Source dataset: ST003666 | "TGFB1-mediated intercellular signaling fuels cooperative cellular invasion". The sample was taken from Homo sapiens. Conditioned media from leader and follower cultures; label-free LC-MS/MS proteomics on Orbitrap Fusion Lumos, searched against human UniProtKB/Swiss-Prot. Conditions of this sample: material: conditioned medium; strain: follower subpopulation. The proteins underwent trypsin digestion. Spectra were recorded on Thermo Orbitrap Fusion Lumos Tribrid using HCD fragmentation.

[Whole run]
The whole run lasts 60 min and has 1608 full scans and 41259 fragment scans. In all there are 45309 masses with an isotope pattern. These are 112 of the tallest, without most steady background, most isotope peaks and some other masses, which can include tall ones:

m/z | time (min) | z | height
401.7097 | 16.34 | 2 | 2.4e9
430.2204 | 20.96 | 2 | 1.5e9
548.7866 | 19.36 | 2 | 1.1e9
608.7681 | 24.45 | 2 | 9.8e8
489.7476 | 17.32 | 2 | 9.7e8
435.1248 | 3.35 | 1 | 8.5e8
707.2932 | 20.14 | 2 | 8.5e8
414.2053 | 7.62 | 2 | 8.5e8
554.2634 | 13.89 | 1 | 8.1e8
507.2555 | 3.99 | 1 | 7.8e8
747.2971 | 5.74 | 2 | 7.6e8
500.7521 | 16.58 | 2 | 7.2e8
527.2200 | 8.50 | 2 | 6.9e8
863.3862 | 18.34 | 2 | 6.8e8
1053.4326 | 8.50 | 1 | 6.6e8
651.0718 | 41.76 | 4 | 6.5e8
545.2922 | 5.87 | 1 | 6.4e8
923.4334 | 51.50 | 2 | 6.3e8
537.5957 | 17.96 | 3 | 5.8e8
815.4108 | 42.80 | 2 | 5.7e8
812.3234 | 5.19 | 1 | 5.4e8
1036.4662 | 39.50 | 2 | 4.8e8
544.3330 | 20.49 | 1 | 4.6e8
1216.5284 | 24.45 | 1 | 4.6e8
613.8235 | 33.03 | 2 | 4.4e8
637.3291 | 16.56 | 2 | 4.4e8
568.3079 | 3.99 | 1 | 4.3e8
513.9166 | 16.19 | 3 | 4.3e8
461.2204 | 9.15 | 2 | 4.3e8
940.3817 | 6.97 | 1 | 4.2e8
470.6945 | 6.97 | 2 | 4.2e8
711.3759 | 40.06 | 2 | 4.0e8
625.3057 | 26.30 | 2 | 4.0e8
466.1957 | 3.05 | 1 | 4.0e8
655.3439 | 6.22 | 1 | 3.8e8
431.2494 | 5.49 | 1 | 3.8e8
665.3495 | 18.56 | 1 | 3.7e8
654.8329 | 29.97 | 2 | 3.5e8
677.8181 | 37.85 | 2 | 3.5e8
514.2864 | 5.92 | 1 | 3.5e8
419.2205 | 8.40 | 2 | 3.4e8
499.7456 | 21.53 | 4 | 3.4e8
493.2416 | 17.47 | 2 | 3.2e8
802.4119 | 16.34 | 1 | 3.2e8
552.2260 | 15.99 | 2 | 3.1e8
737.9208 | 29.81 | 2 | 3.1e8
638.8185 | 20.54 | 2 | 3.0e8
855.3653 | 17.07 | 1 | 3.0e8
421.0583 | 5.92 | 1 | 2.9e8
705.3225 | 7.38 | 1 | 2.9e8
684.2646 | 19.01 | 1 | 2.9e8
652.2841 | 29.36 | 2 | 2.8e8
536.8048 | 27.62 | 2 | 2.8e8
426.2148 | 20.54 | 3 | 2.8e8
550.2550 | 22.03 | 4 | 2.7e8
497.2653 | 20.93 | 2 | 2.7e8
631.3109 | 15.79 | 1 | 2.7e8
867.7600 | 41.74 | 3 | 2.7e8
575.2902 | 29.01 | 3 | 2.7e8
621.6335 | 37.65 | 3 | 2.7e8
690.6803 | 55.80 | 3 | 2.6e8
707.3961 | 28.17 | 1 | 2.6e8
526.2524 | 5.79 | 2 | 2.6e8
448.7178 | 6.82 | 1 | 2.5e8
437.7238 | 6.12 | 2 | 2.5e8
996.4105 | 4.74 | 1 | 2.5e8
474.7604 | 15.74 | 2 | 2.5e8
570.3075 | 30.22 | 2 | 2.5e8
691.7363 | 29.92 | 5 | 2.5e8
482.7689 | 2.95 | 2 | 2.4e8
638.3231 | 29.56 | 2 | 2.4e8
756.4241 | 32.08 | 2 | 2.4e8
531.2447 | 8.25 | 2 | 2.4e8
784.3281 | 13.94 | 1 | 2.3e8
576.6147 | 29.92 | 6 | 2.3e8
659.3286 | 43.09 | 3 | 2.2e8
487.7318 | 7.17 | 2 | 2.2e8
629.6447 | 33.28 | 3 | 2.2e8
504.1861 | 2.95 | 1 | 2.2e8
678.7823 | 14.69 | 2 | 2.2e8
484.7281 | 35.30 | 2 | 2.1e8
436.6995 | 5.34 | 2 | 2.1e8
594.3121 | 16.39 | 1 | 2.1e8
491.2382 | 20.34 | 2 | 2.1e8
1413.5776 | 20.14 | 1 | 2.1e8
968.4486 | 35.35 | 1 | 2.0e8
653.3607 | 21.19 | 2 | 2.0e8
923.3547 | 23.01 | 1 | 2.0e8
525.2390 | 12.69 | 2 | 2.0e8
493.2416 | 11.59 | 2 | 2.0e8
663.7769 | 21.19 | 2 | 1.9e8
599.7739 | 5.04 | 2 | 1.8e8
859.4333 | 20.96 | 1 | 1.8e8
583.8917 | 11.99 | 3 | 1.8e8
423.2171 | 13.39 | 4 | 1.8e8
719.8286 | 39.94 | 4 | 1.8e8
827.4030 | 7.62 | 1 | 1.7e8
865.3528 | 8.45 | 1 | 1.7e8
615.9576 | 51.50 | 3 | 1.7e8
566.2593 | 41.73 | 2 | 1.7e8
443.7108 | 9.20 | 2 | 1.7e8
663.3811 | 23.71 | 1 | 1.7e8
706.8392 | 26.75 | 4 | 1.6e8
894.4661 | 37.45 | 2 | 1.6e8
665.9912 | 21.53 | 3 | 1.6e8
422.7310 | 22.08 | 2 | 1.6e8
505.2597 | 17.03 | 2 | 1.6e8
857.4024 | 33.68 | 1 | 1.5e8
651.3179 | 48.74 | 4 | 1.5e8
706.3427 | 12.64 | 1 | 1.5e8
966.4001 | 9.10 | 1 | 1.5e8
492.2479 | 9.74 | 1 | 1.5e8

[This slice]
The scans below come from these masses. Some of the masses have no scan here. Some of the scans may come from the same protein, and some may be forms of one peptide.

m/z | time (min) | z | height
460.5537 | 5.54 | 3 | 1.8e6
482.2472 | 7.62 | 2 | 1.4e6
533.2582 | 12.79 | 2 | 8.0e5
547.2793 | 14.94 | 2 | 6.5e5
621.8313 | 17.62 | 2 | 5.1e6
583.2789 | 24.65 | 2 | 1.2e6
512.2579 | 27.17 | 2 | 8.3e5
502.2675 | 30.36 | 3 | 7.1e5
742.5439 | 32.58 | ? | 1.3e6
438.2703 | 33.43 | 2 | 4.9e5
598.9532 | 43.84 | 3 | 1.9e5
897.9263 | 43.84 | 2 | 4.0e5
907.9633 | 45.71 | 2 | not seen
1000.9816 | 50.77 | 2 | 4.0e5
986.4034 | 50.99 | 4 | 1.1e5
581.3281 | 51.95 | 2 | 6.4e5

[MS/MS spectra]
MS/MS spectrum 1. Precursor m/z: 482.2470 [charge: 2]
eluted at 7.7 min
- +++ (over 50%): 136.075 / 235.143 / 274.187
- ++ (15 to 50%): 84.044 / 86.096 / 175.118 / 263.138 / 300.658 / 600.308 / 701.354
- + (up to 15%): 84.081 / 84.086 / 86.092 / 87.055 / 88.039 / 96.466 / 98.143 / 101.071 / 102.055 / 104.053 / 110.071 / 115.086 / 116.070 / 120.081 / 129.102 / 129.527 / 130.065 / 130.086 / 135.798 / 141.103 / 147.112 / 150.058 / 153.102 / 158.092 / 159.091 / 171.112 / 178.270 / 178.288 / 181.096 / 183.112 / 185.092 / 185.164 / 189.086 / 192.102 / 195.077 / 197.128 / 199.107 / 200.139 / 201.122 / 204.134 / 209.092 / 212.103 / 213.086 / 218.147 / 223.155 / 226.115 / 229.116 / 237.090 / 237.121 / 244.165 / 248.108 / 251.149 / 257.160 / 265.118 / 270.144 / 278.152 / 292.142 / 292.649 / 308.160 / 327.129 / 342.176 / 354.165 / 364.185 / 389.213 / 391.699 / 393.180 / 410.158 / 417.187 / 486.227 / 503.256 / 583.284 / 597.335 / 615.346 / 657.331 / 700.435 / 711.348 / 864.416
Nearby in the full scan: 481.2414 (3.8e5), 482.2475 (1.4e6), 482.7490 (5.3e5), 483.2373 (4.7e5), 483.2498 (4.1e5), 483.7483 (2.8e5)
What it could be:
* VYTPNDVR - 0.99
Protein: Beta-hexosaminidase subunit beta (HEXB, P07686)
Labelled peaks: imm. N = 87.055, imm. D = 88.039, imm. Y = 136.075, y1-NH3 = 158.092, int. TP-CO = 171.112, y1 = 175.118, int. TP-H2O = 181.096, int. TP = 199.107, int. PN = 212.103, a2 = 235.143, int. YT-CO = 237.121, y2-NH3 = 257.160, b2 = 263.138, int. YT = 265.118, y2 = 274.187, y5-NH3^2 = 292.142, y5^2 = 300.658, int. PND = 327.129, y6-H2O^2 = 342.176, b3 = 364.185, y3 = 389.213, y4-NH3 = 486.227, y4 = 503.256, y5-NH3 = 583.284, y5 = 600.308, y6 = 701.354, y7 = 864.416

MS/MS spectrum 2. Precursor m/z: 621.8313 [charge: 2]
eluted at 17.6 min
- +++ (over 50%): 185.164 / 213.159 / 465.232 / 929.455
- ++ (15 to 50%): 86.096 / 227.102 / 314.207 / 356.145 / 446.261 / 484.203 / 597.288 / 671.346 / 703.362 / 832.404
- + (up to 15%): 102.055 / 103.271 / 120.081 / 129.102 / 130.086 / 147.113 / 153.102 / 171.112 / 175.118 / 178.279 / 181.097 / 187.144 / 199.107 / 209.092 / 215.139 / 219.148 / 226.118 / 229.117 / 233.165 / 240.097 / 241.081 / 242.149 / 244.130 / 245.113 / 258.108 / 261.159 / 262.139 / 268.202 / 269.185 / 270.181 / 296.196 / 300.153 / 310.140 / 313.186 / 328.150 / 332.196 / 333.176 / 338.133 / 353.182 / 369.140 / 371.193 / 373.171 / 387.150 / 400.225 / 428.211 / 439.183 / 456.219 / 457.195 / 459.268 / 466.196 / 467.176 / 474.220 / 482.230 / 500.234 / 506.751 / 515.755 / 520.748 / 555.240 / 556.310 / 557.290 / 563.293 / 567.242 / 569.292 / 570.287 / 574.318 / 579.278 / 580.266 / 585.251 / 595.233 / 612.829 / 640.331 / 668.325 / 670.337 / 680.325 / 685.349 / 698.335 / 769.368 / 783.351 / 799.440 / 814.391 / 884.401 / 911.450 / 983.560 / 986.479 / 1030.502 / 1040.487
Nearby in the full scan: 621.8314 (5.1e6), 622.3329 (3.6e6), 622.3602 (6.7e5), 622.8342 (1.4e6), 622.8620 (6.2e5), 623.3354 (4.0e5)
What it could be:
* VLTPEEQLADK - 0.99
Protein: Eukaryotic translation initiation factor 3 subunit J (EIF3J, O75822)
Labelled peaks: imm. L/I = 86.096, imm. E = 102.055, y1-H2O = 129.102, y1-NH3 = 130.086, y1 = 147.113, int. TP-CO = 171.112, int. TP-H2O = 181.097, a2 = 185.164, int. LT-CO = 187.144, int. TP = 199.107, int. PE-H2O = 209.092, b2 = 213.159, int. LT = 215.139, int. PE = 227.102, int. EQ-H2O = 240.097, int. QL = 242.149, y2-H2O = 244.130, y2-NH3 = 245.113, int. EQ = 258.108, y2 = 262.139, b3-H2O = 296.196, int. LAD = 300.153, int. TPE-H2O = 310.140, int. QLA = 313.186, b3 = 314.207, int. TPE = 328.150, y3 = 333.176, int. PEE-H2O = 338.133, int. EQL-H2O = 353.182, int. PEE = 356.145, int. EEQ-H2O = 369.140, int. EQL = 371.193, int. EEQ = 387.150, int. QLAD = 428.211, y4 = 446.261, int. TPEE = 457.195, y8^2 = 465.232, int. PEEQ = 484.203, int. EEQL = 500.234, y9-H2O^2 = 506.751, y9^2 = 515.755, y5-H2O = 556.310, y5-NH3 = 557.290, y10-H2O^2 = 563.293, y5 = 574.318, int. PEEQL = 597.288, parent-H2O^2 = 612.829, int. PEEQLA = 668.325, y6-H2O = 685.349, y6 = 703.362, y7-H2O = 814.391, y7 = 832.404, y8-H2O = 911.450, y8 = 929.455, y9 = 1030.502

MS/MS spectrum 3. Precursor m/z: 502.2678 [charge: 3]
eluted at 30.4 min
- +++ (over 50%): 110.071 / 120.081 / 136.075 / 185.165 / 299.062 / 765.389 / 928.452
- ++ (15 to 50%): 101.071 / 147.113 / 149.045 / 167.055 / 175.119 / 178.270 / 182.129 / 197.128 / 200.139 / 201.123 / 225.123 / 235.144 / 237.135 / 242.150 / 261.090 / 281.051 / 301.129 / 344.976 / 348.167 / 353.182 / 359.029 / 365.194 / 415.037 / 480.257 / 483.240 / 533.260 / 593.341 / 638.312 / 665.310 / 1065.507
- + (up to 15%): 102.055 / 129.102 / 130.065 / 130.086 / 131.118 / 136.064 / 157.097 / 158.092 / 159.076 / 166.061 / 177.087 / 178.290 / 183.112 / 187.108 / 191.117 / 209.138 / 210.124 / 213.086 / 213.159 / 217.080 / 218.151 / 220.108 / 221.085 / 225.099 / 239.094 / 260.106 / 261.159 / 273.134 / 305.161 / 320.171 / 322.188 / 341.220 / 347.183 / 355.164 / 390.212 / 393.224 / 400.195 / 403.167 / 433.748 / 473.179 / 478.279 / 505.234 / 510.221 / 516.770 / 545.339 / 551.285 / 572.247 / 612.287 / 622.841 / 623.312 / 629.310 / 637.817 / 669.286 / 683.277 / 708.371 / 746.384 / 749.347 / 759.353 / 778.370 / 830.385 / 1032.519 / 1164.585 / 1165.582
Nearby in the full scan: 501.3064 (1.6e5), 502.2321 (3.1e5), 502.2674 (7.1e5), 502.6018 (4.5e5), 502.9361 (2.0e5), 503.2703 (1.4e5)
What it could be:
* VLQVHYGDISAFR - 0.99
Protein: Peptidyl-glycine alpha-amidating monooxygenase (PAM, P19021)
Labelled peaks: imm. Q = 101.071, imm. H = 110.071, imm. F = 120.081, imm. Y = 136.075, y1-NH3 = 158.092, int. SA = 159.076, y1 = 175.119, int. IS-H2O = 183.112, a2 = 185.165, int. IS = 201.123, int. VH-CO = 209.138, b2 = 213.159, int. VH = 237.135, int. LQ = 242.150, int. HY-CO = 273.134, int. HY = 301.129, y2-NH3 = 305.161, y2 = 322.188, b3 = 341.220, int. QVH = 365.194, b7-H2O^2 = 390.212, y3 = 393.224, int. HYGD = 473.179, int. LQVH = 478.279, y4 = 480.257, y9^2 = 533.260, y5 = 593.341, y11-H2O^2 = 637.817, y11-NH3^2 = 638.312, y6 = 708.371, y7 = 765.389, y8 = 928.452, y9 = 1065.507, y10 = 1164.585, y10 isotope = 1165.582

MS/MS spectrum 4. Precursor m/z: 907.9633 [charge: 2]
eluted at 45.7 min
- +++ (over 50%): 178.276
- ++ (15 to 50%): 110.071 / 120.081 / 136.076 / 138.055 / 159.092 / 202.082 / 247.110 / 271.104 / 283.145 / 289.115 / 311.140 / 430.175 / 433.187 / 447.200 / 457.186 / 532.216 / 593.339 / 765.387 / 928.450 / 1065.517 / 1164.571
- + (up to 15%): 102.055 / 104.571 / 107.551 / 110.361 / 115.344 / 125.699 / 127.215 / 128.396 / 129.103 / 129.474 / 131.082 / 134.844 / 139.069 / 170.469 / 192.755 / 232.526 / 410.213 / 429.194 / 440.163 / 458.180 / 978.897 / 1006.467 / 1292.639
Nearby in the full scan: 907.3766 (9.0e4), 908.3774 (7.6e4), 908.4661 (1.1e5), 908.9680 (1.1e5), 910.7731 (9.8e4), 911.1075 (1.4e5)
Relative to scan 3, the neutral mass is about 310.13 Da heavier. The peaks in common include scan 3's y5, y7, y8, y9 and y10.
What it could be:
* YFVLQVHYGDISAFR - 0.99
Protein: Peptidyl-glycine alpha-amidating monooxygenase (PAM, P19021)
Labelled peaks: imm. H = 110.071, imm. F = 120.081, imm. Y = 136.076, a2 = 283.145, b2 = 311.140, b3 = 410.213, y5 = 593.339, y7 = 765.387, y8 = 928.450, y9 = 1065.517, y10 = 1164.571, y11 = 1292.639

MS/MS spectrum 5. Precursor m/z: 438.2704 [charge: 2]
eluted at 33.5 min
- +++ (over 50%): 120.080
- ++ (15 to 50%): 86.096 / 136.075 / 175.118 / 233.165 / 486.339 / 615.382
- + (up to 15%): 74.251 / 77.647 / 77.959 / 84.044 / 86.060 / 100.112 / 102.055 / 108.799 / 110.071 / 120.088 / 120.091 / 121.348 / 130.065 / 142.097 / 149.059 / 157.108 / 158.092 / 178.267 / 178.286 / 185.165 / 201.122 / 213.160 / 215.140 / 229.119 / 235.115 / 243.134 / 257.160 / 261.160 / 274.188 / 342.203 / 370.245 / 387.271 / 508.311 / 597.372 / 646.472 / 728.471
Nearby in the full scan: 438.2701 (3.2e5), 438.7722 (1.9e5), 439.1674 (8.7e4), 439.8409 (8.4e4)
What it could be:
* FLEVLVR - 0.99
Protein: Eukaryotic translation initiation factor 3 subunit J (EIF3J, O75822)
Labelled peaks: imm. E-H2O = 84.044, imm. L/I = 86.096, imm. E = 102.055, imm. F = 120.080, y1-H2O = 157.108, y1-NH3 = 158.092, y1 = 175.118, int. VL-CO = 185.165, int. EV-CO = 201.122, int. VL = 213.160, int. LE-CO = 215.140, int. EV = 229.119, a2 = 233.165, int. LE = 243.134, y2-NH3 = 257.160, b2 = 261.160, y2 = 274.188, int. LEV = 342.203, y3-NH3 = 370.245, y3 = 387.271, y4 = 486.339, y5-H2O = 597.372, y5 = 615.382, y6 = 728.471

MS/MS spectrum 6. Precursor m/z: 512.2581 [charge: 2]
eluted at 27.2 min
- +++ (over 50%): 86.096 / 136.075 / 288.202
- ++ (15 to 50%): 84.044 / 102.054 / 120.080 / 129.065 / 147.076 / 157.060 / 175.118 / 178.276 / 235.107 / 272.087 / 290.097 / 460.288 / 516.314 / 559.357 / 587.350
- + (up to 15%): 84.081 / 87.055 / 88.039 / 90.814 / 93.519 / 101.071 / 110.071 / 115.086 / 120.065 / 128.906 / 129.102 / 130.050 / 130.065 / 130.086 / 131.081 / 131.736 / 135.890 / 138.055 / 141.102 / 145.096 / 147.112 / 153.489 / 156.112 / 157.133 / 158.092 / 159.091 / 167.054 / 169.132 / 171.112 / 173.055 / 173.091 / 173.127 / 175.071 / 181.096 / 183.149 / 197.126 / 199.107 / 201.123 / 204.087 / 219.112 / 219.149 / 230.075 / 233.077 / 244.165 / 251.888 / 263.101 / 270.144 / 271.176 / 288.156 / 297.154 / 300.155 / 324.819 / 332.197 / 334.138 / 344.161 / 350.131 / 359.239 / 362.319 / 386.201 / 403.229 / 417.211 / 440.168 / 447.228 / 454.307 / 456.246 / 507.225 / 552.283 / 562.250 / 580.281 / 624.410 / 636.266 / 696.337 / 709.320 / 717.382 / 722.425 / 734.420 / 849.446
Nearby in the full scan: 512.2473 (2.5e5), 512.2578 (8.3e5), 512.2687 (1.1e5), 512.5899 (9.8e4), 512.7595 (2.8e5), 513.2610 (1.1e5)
What it could be:
* SSDFALDIR - 0.99
Protein: Peptidyl-glycine alpha-amidating monooxygenase (PAM, P19021)
Labelled peaks: imm. L/I = 86.096, imm. D = 88.039, imm. F = 120.080, a2 = 147.076, b2-H2O = 157.060, y1-NH3 = 158.092, b2 = 175.071, y1 = 175.118, int. FA = 219.112, int. DF-CO = 235.107, int. DF = 263.101, y2-NH3 = 271.176, b3-H2O = 272.087, y2 = 288.202, b3 = 290.097, int. ALD = 300.155, int. FAL = 332.197, int. DFA = 334.138, int. SDF = 350.131, y3-NH3 = 386.201, y3 = 403.229, y4 = 516.314, y5 = 587.350, y6 = 734.420, y7 = 849.446

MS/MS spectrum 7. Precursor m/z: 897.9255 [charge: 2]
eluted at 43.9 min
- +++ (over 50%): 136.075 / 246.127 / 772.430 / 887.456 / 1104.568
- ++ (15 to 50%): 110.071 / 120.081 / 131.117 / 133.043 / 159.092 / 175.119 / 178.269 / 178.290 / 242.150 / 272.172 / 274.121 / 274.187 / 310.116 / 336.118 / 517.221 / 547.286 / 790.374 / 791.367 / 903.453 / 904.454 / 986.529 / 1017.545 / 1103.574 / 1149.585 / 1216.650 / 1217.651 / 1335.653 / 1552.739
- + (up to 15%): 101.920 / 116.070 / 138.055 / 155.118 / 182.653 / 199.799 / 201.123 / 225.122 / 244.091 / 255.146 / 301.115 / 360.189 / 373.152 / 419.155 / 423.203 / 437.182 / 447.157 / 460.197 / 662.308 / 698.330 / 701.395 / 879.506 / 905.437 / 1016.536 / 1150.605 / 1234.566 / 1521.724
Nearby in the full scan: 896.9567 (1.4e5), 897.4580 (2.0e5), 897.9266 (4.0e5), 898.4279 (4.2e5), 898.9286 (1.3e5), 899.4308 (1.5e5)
What it could be:
* C[Carbamidomethyl]LWGEYVDATNLTPR - 0.99
Protein: Beta-hexosaminidase subunit beta (HEXB, P07686)
Labelled peaks: a1 = 133.043, imm. Y = 136.075, imm. W = 159.092, y1 = 175.119, a2 = 246.127, y2-NH3 = 255.146, y2 = 272.172, b2 = 274.121, int. WGE = 373.152, b3 = 460.197, b4 = 517.221, y6 = 701.395, y7 = 772.430, y8 = 887.456, y9 = 986.529, y10 = 1149.585, y12 = 1335.653, y13 = 1521.724

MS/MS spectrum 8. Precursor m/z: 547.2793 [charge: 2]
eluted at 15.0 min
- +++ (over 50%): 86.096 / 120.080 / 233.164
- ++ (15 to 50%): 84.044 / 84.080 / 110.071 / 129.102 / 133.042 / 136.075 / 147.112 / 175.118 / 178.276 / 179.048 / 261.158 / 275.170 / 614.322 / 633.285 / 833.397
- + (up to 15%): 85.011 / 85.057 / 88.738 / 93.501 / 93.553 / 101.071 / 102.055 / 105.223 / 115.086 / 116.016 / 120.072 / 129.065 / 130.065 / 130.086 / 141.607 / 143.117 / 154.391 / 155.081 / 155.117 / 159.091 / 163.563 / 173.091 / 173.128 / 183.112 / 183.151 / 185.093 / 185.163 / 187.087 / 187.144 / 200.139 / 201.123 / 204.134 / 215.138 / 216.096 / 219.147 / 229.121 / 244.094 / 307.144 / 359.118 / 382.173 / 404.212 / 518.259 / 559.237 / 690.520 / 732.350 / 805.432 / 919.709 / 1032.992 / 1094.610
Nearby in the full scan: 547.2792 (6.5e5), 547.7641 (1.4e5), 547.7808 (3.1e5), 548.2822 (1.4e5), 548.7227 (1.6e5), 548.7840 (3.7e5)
What it could be:
* LFTVDNEAGK - 0.99
Protein: Alanine--tRNA ligase, cytoplasmic (AARS1, P49588)
Labelled peaks: imm. E-H2O = 84.044, imm. K-NH3 = 84.080, imm. L/I = 86.096, int. AG-CO = 101.071, imm. E = 102.055, imm. F = 120.080, int. AG = 129.065, y1-H2O = 129.102, y1-NH3 = 130.086, y1 = 147.112, int. TV-CO = 173.128, int. TV-H2O = 183.112, int. TV = 201.123, y2 = 204.134, int. NE-CO = 216.096, a2 = 233.164, int. NE = 244.094, b2 = 261.158, y3 = 275.170, int. DNE = 359.118, y4 = 404.212, y5 = 518.259, y6 = 633.285, y7 = 732.350, y8 = 833.397

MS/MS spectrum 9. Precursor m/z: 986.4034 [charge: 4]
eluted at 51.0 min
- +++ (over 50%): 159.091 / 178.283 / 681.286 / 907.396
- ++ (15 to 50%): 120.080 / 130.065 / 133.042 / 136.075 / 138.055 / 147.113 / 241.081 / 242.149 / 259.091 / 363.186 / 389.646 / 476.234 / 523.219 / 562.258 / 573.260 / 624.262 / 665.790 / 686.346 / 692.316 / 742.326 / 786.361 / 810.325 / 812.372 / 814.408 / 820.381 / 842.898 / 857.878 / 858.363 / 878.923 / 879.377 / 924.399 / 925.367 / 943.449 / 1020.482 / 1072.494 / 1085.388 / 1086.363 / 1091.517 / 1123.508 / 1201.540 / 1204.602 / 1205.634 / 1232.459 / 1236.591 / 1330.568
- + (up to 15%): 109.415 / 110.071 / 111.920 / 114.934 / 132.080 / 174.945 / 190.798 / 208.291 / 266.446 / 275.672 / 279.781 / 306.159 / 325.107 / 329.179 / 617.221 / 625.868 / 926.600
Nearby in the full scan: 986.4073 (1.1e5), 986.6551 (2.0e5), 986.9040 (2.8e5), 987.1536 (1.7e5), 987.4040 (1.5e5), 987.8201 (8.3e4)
What it could be:
* ASMDTVHHMLLFGC[Carbamidomethyl]NMPSSTGSYWFC[Carbamidomethyl]DEGTC[Carbamidomethyl]TDK - 0.90
Protein: Peptidyl-glycine alpha-amidating monooxygenase (PAM, P19021)
Labelled peaks: imm. H = 110.071, imm. F = 120.080, imm. C(cam) = 133.042, imm. Y = 136.075, y1 = 147.113, imm. W = 159.091, y3 = 363.186, y4 = 523.219, b10^2 = 562.258, y5 = 624.262, y6 = 681.286, b7 = 742.326, y7 = 810.325, b15^2 = 857.878, b8 = 879.377, y8 = 925.367, y9 = 1085.388, b10 = 1123.508, y10 = 1232.459, b11 = 1236.591

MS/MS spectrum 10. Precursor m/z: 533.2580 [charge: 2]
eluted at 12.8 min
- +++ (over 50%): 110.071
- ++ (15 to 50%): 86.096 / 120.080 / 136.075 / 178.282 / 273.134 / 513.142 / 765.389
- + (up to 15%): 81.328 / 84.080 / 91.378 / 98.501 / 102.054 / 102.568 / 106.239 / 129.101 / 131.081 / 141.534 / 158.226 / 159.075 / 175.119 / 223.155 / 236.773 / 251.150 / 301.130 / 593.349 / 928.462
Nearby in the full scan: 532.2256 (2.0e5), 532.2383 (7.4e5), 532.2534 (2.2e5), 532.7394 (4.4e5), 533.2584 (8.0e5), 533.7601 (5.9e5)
Compared with scan 3, this peptide measures about 439.28 Da lighter. Recurring here: scan 3's y1, y5, y7 and y8.
What it could be:
* HYGDISAFR - 0.98
Protein: Peptidyl-glycine alpha-amidating monooxygenase (PAM, P19021)
Labelled peaks: imm. L/I = 86.096, imm. H = 110.071, imm. F = 120.080, int. SA-CO = 131.081, imm. Y = 136.075, int. SA = 159.075, y1 = 175.119, a2 = 273.134, b2 = 301.130, y5 = 593.349, y7 = 765.389, y8 = 928.462

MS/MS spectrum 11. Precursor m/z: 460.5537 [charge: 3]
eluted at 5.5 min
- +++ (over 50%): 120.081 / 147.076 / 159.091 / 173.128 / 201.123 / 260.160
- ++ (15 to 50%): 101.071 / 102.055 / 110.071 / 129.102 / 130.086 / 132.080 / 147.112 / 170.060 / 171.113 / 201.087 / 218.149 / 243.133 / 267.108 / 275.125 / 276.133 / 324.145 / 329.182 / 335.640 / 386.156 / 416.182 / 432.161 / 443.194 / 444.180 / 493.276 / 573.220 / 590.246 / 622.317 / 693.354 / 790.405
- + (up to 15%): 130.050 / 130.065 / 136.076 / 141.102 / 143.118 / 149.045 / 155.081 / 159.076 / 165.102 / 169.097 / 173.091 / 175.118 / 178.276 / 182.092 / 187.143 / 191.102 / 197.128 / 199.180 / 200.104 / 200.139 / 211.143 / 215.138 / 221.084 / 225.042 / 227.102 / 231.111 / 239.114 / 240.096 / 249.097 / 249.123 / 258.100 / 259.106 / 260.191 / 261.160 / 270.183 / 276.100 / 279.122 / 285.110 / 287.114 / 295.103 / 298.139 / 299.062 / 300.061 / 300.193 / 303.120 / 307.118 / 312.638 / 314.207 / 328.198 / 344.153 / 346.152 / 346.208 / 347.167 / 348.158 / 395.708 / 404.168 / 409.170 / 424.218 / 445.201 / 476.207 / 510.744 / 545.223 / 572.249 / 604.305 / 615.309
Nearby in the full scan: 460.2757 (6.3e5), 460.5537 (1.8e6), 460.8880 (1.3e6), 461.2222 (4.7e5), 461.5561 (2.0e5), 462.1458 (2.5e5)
What it could be:
* WHHEPAEFQAK - 0.99
Protein: Beta-hexosaminidase subunit beta (HEXB, P07686)
Labelled peaks: imm. Q = 101.071, imm. E = 102.055, imm. H = 110.071, imm. F = 120.081, y1-H2O = 129.102, y1-NH3 = 130.086, y1 = 147.112, imm. W = 159.091, y2-H2O = 200.139, y2-NH3 = 201.123, y2 = 218.149, int. EPA = 298.139, b2 = 324.145, y3-H2O = 328.198, y3-NH3 = 329.182, b5^2 = 344.153, y3 = 346.208, int. AEF = 348.158, int. HHE-H2O = 386.156, y7^2 = 395.708, int. HHE = 404.168, b3-H2O = 443.194, y4 = 493.276, b4 = 590.246, y5-H2O = 604.305, y5 = 622.317, y6 = 693.354, y7 = 790.405

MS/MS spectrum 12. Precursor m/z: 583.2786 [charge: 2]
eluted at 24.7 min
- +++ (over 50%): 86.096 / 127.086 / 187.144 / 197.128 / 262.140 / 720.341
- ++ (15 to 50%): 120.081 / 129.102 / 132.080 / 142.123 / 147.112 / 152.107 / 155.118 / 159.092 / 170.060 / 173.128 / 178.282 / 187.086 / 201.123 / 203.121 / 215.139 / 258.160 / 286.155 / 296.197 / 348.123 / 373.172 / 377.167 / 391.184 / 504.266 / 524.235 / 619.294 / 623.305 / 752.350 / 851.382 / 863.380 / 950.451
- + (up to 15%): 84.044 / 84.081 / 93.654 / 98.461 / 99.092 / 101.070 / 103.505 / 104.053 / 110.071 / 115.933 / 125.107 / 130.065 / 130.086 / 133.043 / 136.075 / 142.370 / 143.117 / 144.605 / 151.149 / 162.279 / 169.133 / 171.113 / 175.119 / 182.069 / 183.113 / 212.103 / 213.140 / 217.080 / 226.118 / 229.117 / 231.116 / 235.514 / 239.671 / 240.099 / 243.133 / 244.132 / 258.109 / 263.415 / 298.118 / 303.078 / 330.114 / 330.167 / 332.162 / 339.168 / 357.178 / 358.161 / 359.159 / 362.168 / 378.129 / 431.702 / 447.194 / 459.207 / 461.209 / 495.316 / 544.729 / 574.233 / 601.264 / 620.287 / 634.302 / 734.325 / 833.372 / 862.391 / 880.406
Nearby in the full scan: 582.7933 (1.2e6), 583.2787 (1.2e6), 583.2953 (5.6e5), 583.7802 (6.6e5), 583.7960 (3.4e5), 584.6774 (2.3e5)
What it could be:
* VWQEVFDDK - 0.99
Protein: Beta-hexosaminidase subunit beta (HEXB, P07686)
Labelled peaks: imm. E-H2O = 84.044, imm. K-NH3 = 84.081, imm. Q = 101.070, imm. F = 120.081, y1-H2O = 129.102, y1-NH3 = 130.086, y1 = 147.112, imm. W = 159.092, y2-H2O = 244.132, a2 = 258.160, y2 = 262.140, b2 = 286.155, int. QEV-H2O = 339.168, int. QEV = 357.178, y3-H2O = 359.159, y3 = 377.167, int. FDD = 378.129, y7-H2O^2 = 431.702, y4 = 524.235, y5 = 623.305, y6 = 752.350, y7-H2O = 862.391, y7-NH3 = 863.380, y7 = 880.406

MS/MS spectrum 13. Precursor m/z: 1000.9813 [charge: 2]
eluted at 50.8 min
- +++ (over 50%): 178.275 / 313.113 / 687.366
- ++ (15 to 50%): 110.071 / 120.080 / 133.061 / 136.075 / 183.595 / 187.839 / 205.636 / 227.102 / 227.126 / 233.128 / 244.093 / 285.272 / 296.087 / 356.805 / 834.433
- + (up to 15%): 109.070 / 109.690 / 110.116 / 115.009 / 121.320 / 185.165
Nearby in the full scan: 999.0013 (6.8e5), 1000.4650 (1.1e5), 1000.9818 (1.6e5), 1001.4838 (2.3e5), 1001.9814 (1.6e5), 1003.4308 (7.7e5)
What it could be:
* DQSFPYQSITFPELSNK - 0.60
* none of these - 0.40
Protein: Beta-hexosaminidase subunit beta (HEXB, P07686), if the peptide is right
Labelled peaks: imm. F = 120.080, imm. Y = 136.075, int. PE = 227.102, b2 = 244.093, b3-H2O = 313.113, y6 = 687.366, y7 = 834.433

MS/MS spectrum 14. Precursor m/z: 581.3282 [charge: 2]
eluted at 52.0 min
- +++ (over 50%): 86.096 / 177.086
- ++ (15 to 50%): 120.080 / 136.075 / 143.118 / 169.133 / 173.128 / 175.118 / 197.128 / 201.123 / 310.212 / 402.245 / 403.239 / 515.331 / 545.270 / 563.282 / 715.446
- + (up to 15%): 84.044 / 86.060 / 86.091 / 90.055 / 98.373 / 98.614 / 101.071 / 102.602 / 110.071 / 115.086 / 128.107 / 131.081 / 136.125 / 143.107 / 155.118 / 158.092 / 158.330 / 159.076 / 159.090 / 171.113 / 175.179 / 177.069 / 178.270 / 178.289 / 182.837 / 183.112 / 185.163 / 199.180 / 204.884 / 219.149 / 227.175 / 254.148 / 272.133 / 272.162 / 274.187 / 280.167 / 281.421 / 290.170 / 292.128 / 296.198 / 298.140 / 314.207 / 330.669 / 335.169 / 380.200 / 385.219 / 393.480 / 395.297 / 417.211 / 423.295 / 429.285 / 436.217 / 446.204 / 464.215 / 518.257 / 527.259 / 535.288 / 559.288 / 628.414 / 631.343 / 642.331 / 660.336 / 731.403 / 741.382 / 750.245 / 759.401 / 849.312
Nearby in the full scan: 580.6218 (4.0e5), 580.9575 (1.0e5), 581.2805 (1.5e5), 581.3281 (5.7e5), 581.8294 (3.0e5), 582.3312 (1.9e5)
What it could be:
* VTASGFPVILSA - 0.99
Protein: Beta-hexosaminidase subunit beta (HEXB, P07686)
Labelled peaks: imm. L/I = 86.096, y1 = 90.055, imm. F = 120.080, y2-H2O = 159.076, int. PV-CO = 169.133, a2 = 173.128, y2 = 177.086, b2-H2O = 183.112, int. PV = 197.128, int. IL-CO = 199.180, b2 = 201.123, int. IL = 227.175, b3-H2O = 254.148, b3 = 272.162, y3 = 290.170, int. SGF = 292.128, int. ILS-H2O = 296.198, int. PVI = 310.212, int. ILS = 314.207, int. PVIL = 423.295, a6 = 535.288, b6-H2O = 545.270, b6 = 563.282, b7 = 660.336, a8 = 731.403, b8 = 759.401

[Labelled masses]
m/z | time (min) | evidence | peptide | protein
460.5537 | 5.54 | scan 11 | WHHEPAEFQAK | HEXB
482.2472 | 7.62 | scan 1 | VYTPNDVR | HEXB
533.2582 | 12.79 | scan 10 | HYGDISAFR | PAM
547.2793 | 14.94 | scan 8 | LFTVDNEAGK | AARS1
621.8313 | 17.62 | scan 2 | VLTPEEQLADK | EIF3J
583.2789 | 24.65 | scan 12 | VWQEVFDDK | HEXB
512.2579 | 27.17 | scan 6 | SSDFALDIR | PAM
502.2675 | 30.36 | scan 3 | VLQVHYGDISAFR | PAM
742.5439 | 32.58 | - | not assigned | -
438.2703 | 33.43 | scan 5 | FLEVLVR | EIF3J
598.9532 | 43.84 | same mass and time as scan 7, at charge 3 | C[Carbamidomethyl]LWGEYVDATNLTPR | HEXB
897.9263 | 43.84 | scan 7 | C[Carbamidomethyl]LWGEYVDATNLTPR | HEXB
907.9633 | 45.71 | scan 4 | YFVLQVHYGDISAFR | PAM
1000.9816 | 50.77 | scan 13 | DQSFPYQSITFPELSNK (uncertain) | HEXB, if the peptide is right
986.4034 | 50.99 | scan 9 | ASMDTVHHMLLFGC[Carbamidomethyl]NMPSSTGSYWFC[Carbamidomethyl]DEGTC[Carbamidomethyl]TDK | PAM
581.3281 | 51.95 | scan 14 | VTASGFPVILSA | HEXB

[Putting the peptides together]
- Scans 1, 7, 11, 12 and 14: 5 peptides of Beta-hexosaminidase subunit beta (HEXB, P07686). These scans cover residues 111-121, 265-272, 404-412, 436-447 and 487-501 of its 556 residues. Scan 13 may belong here too.
- Scans 2 and 5: 2 peptides of Eukaryotic translation initiation factor 3 subunit J (EIF3J, O75822). These scans cover residues 107-117 and 179-185 of its 258 residues.
- Scans 3, 4, 6, 9 and 10: 5 peptides of Peptidyl-glycine alpha-amidating monooxygenase (PAM, P19021). These scans cover residues 54-62, 96-129 and 161-175 of its 973 residues.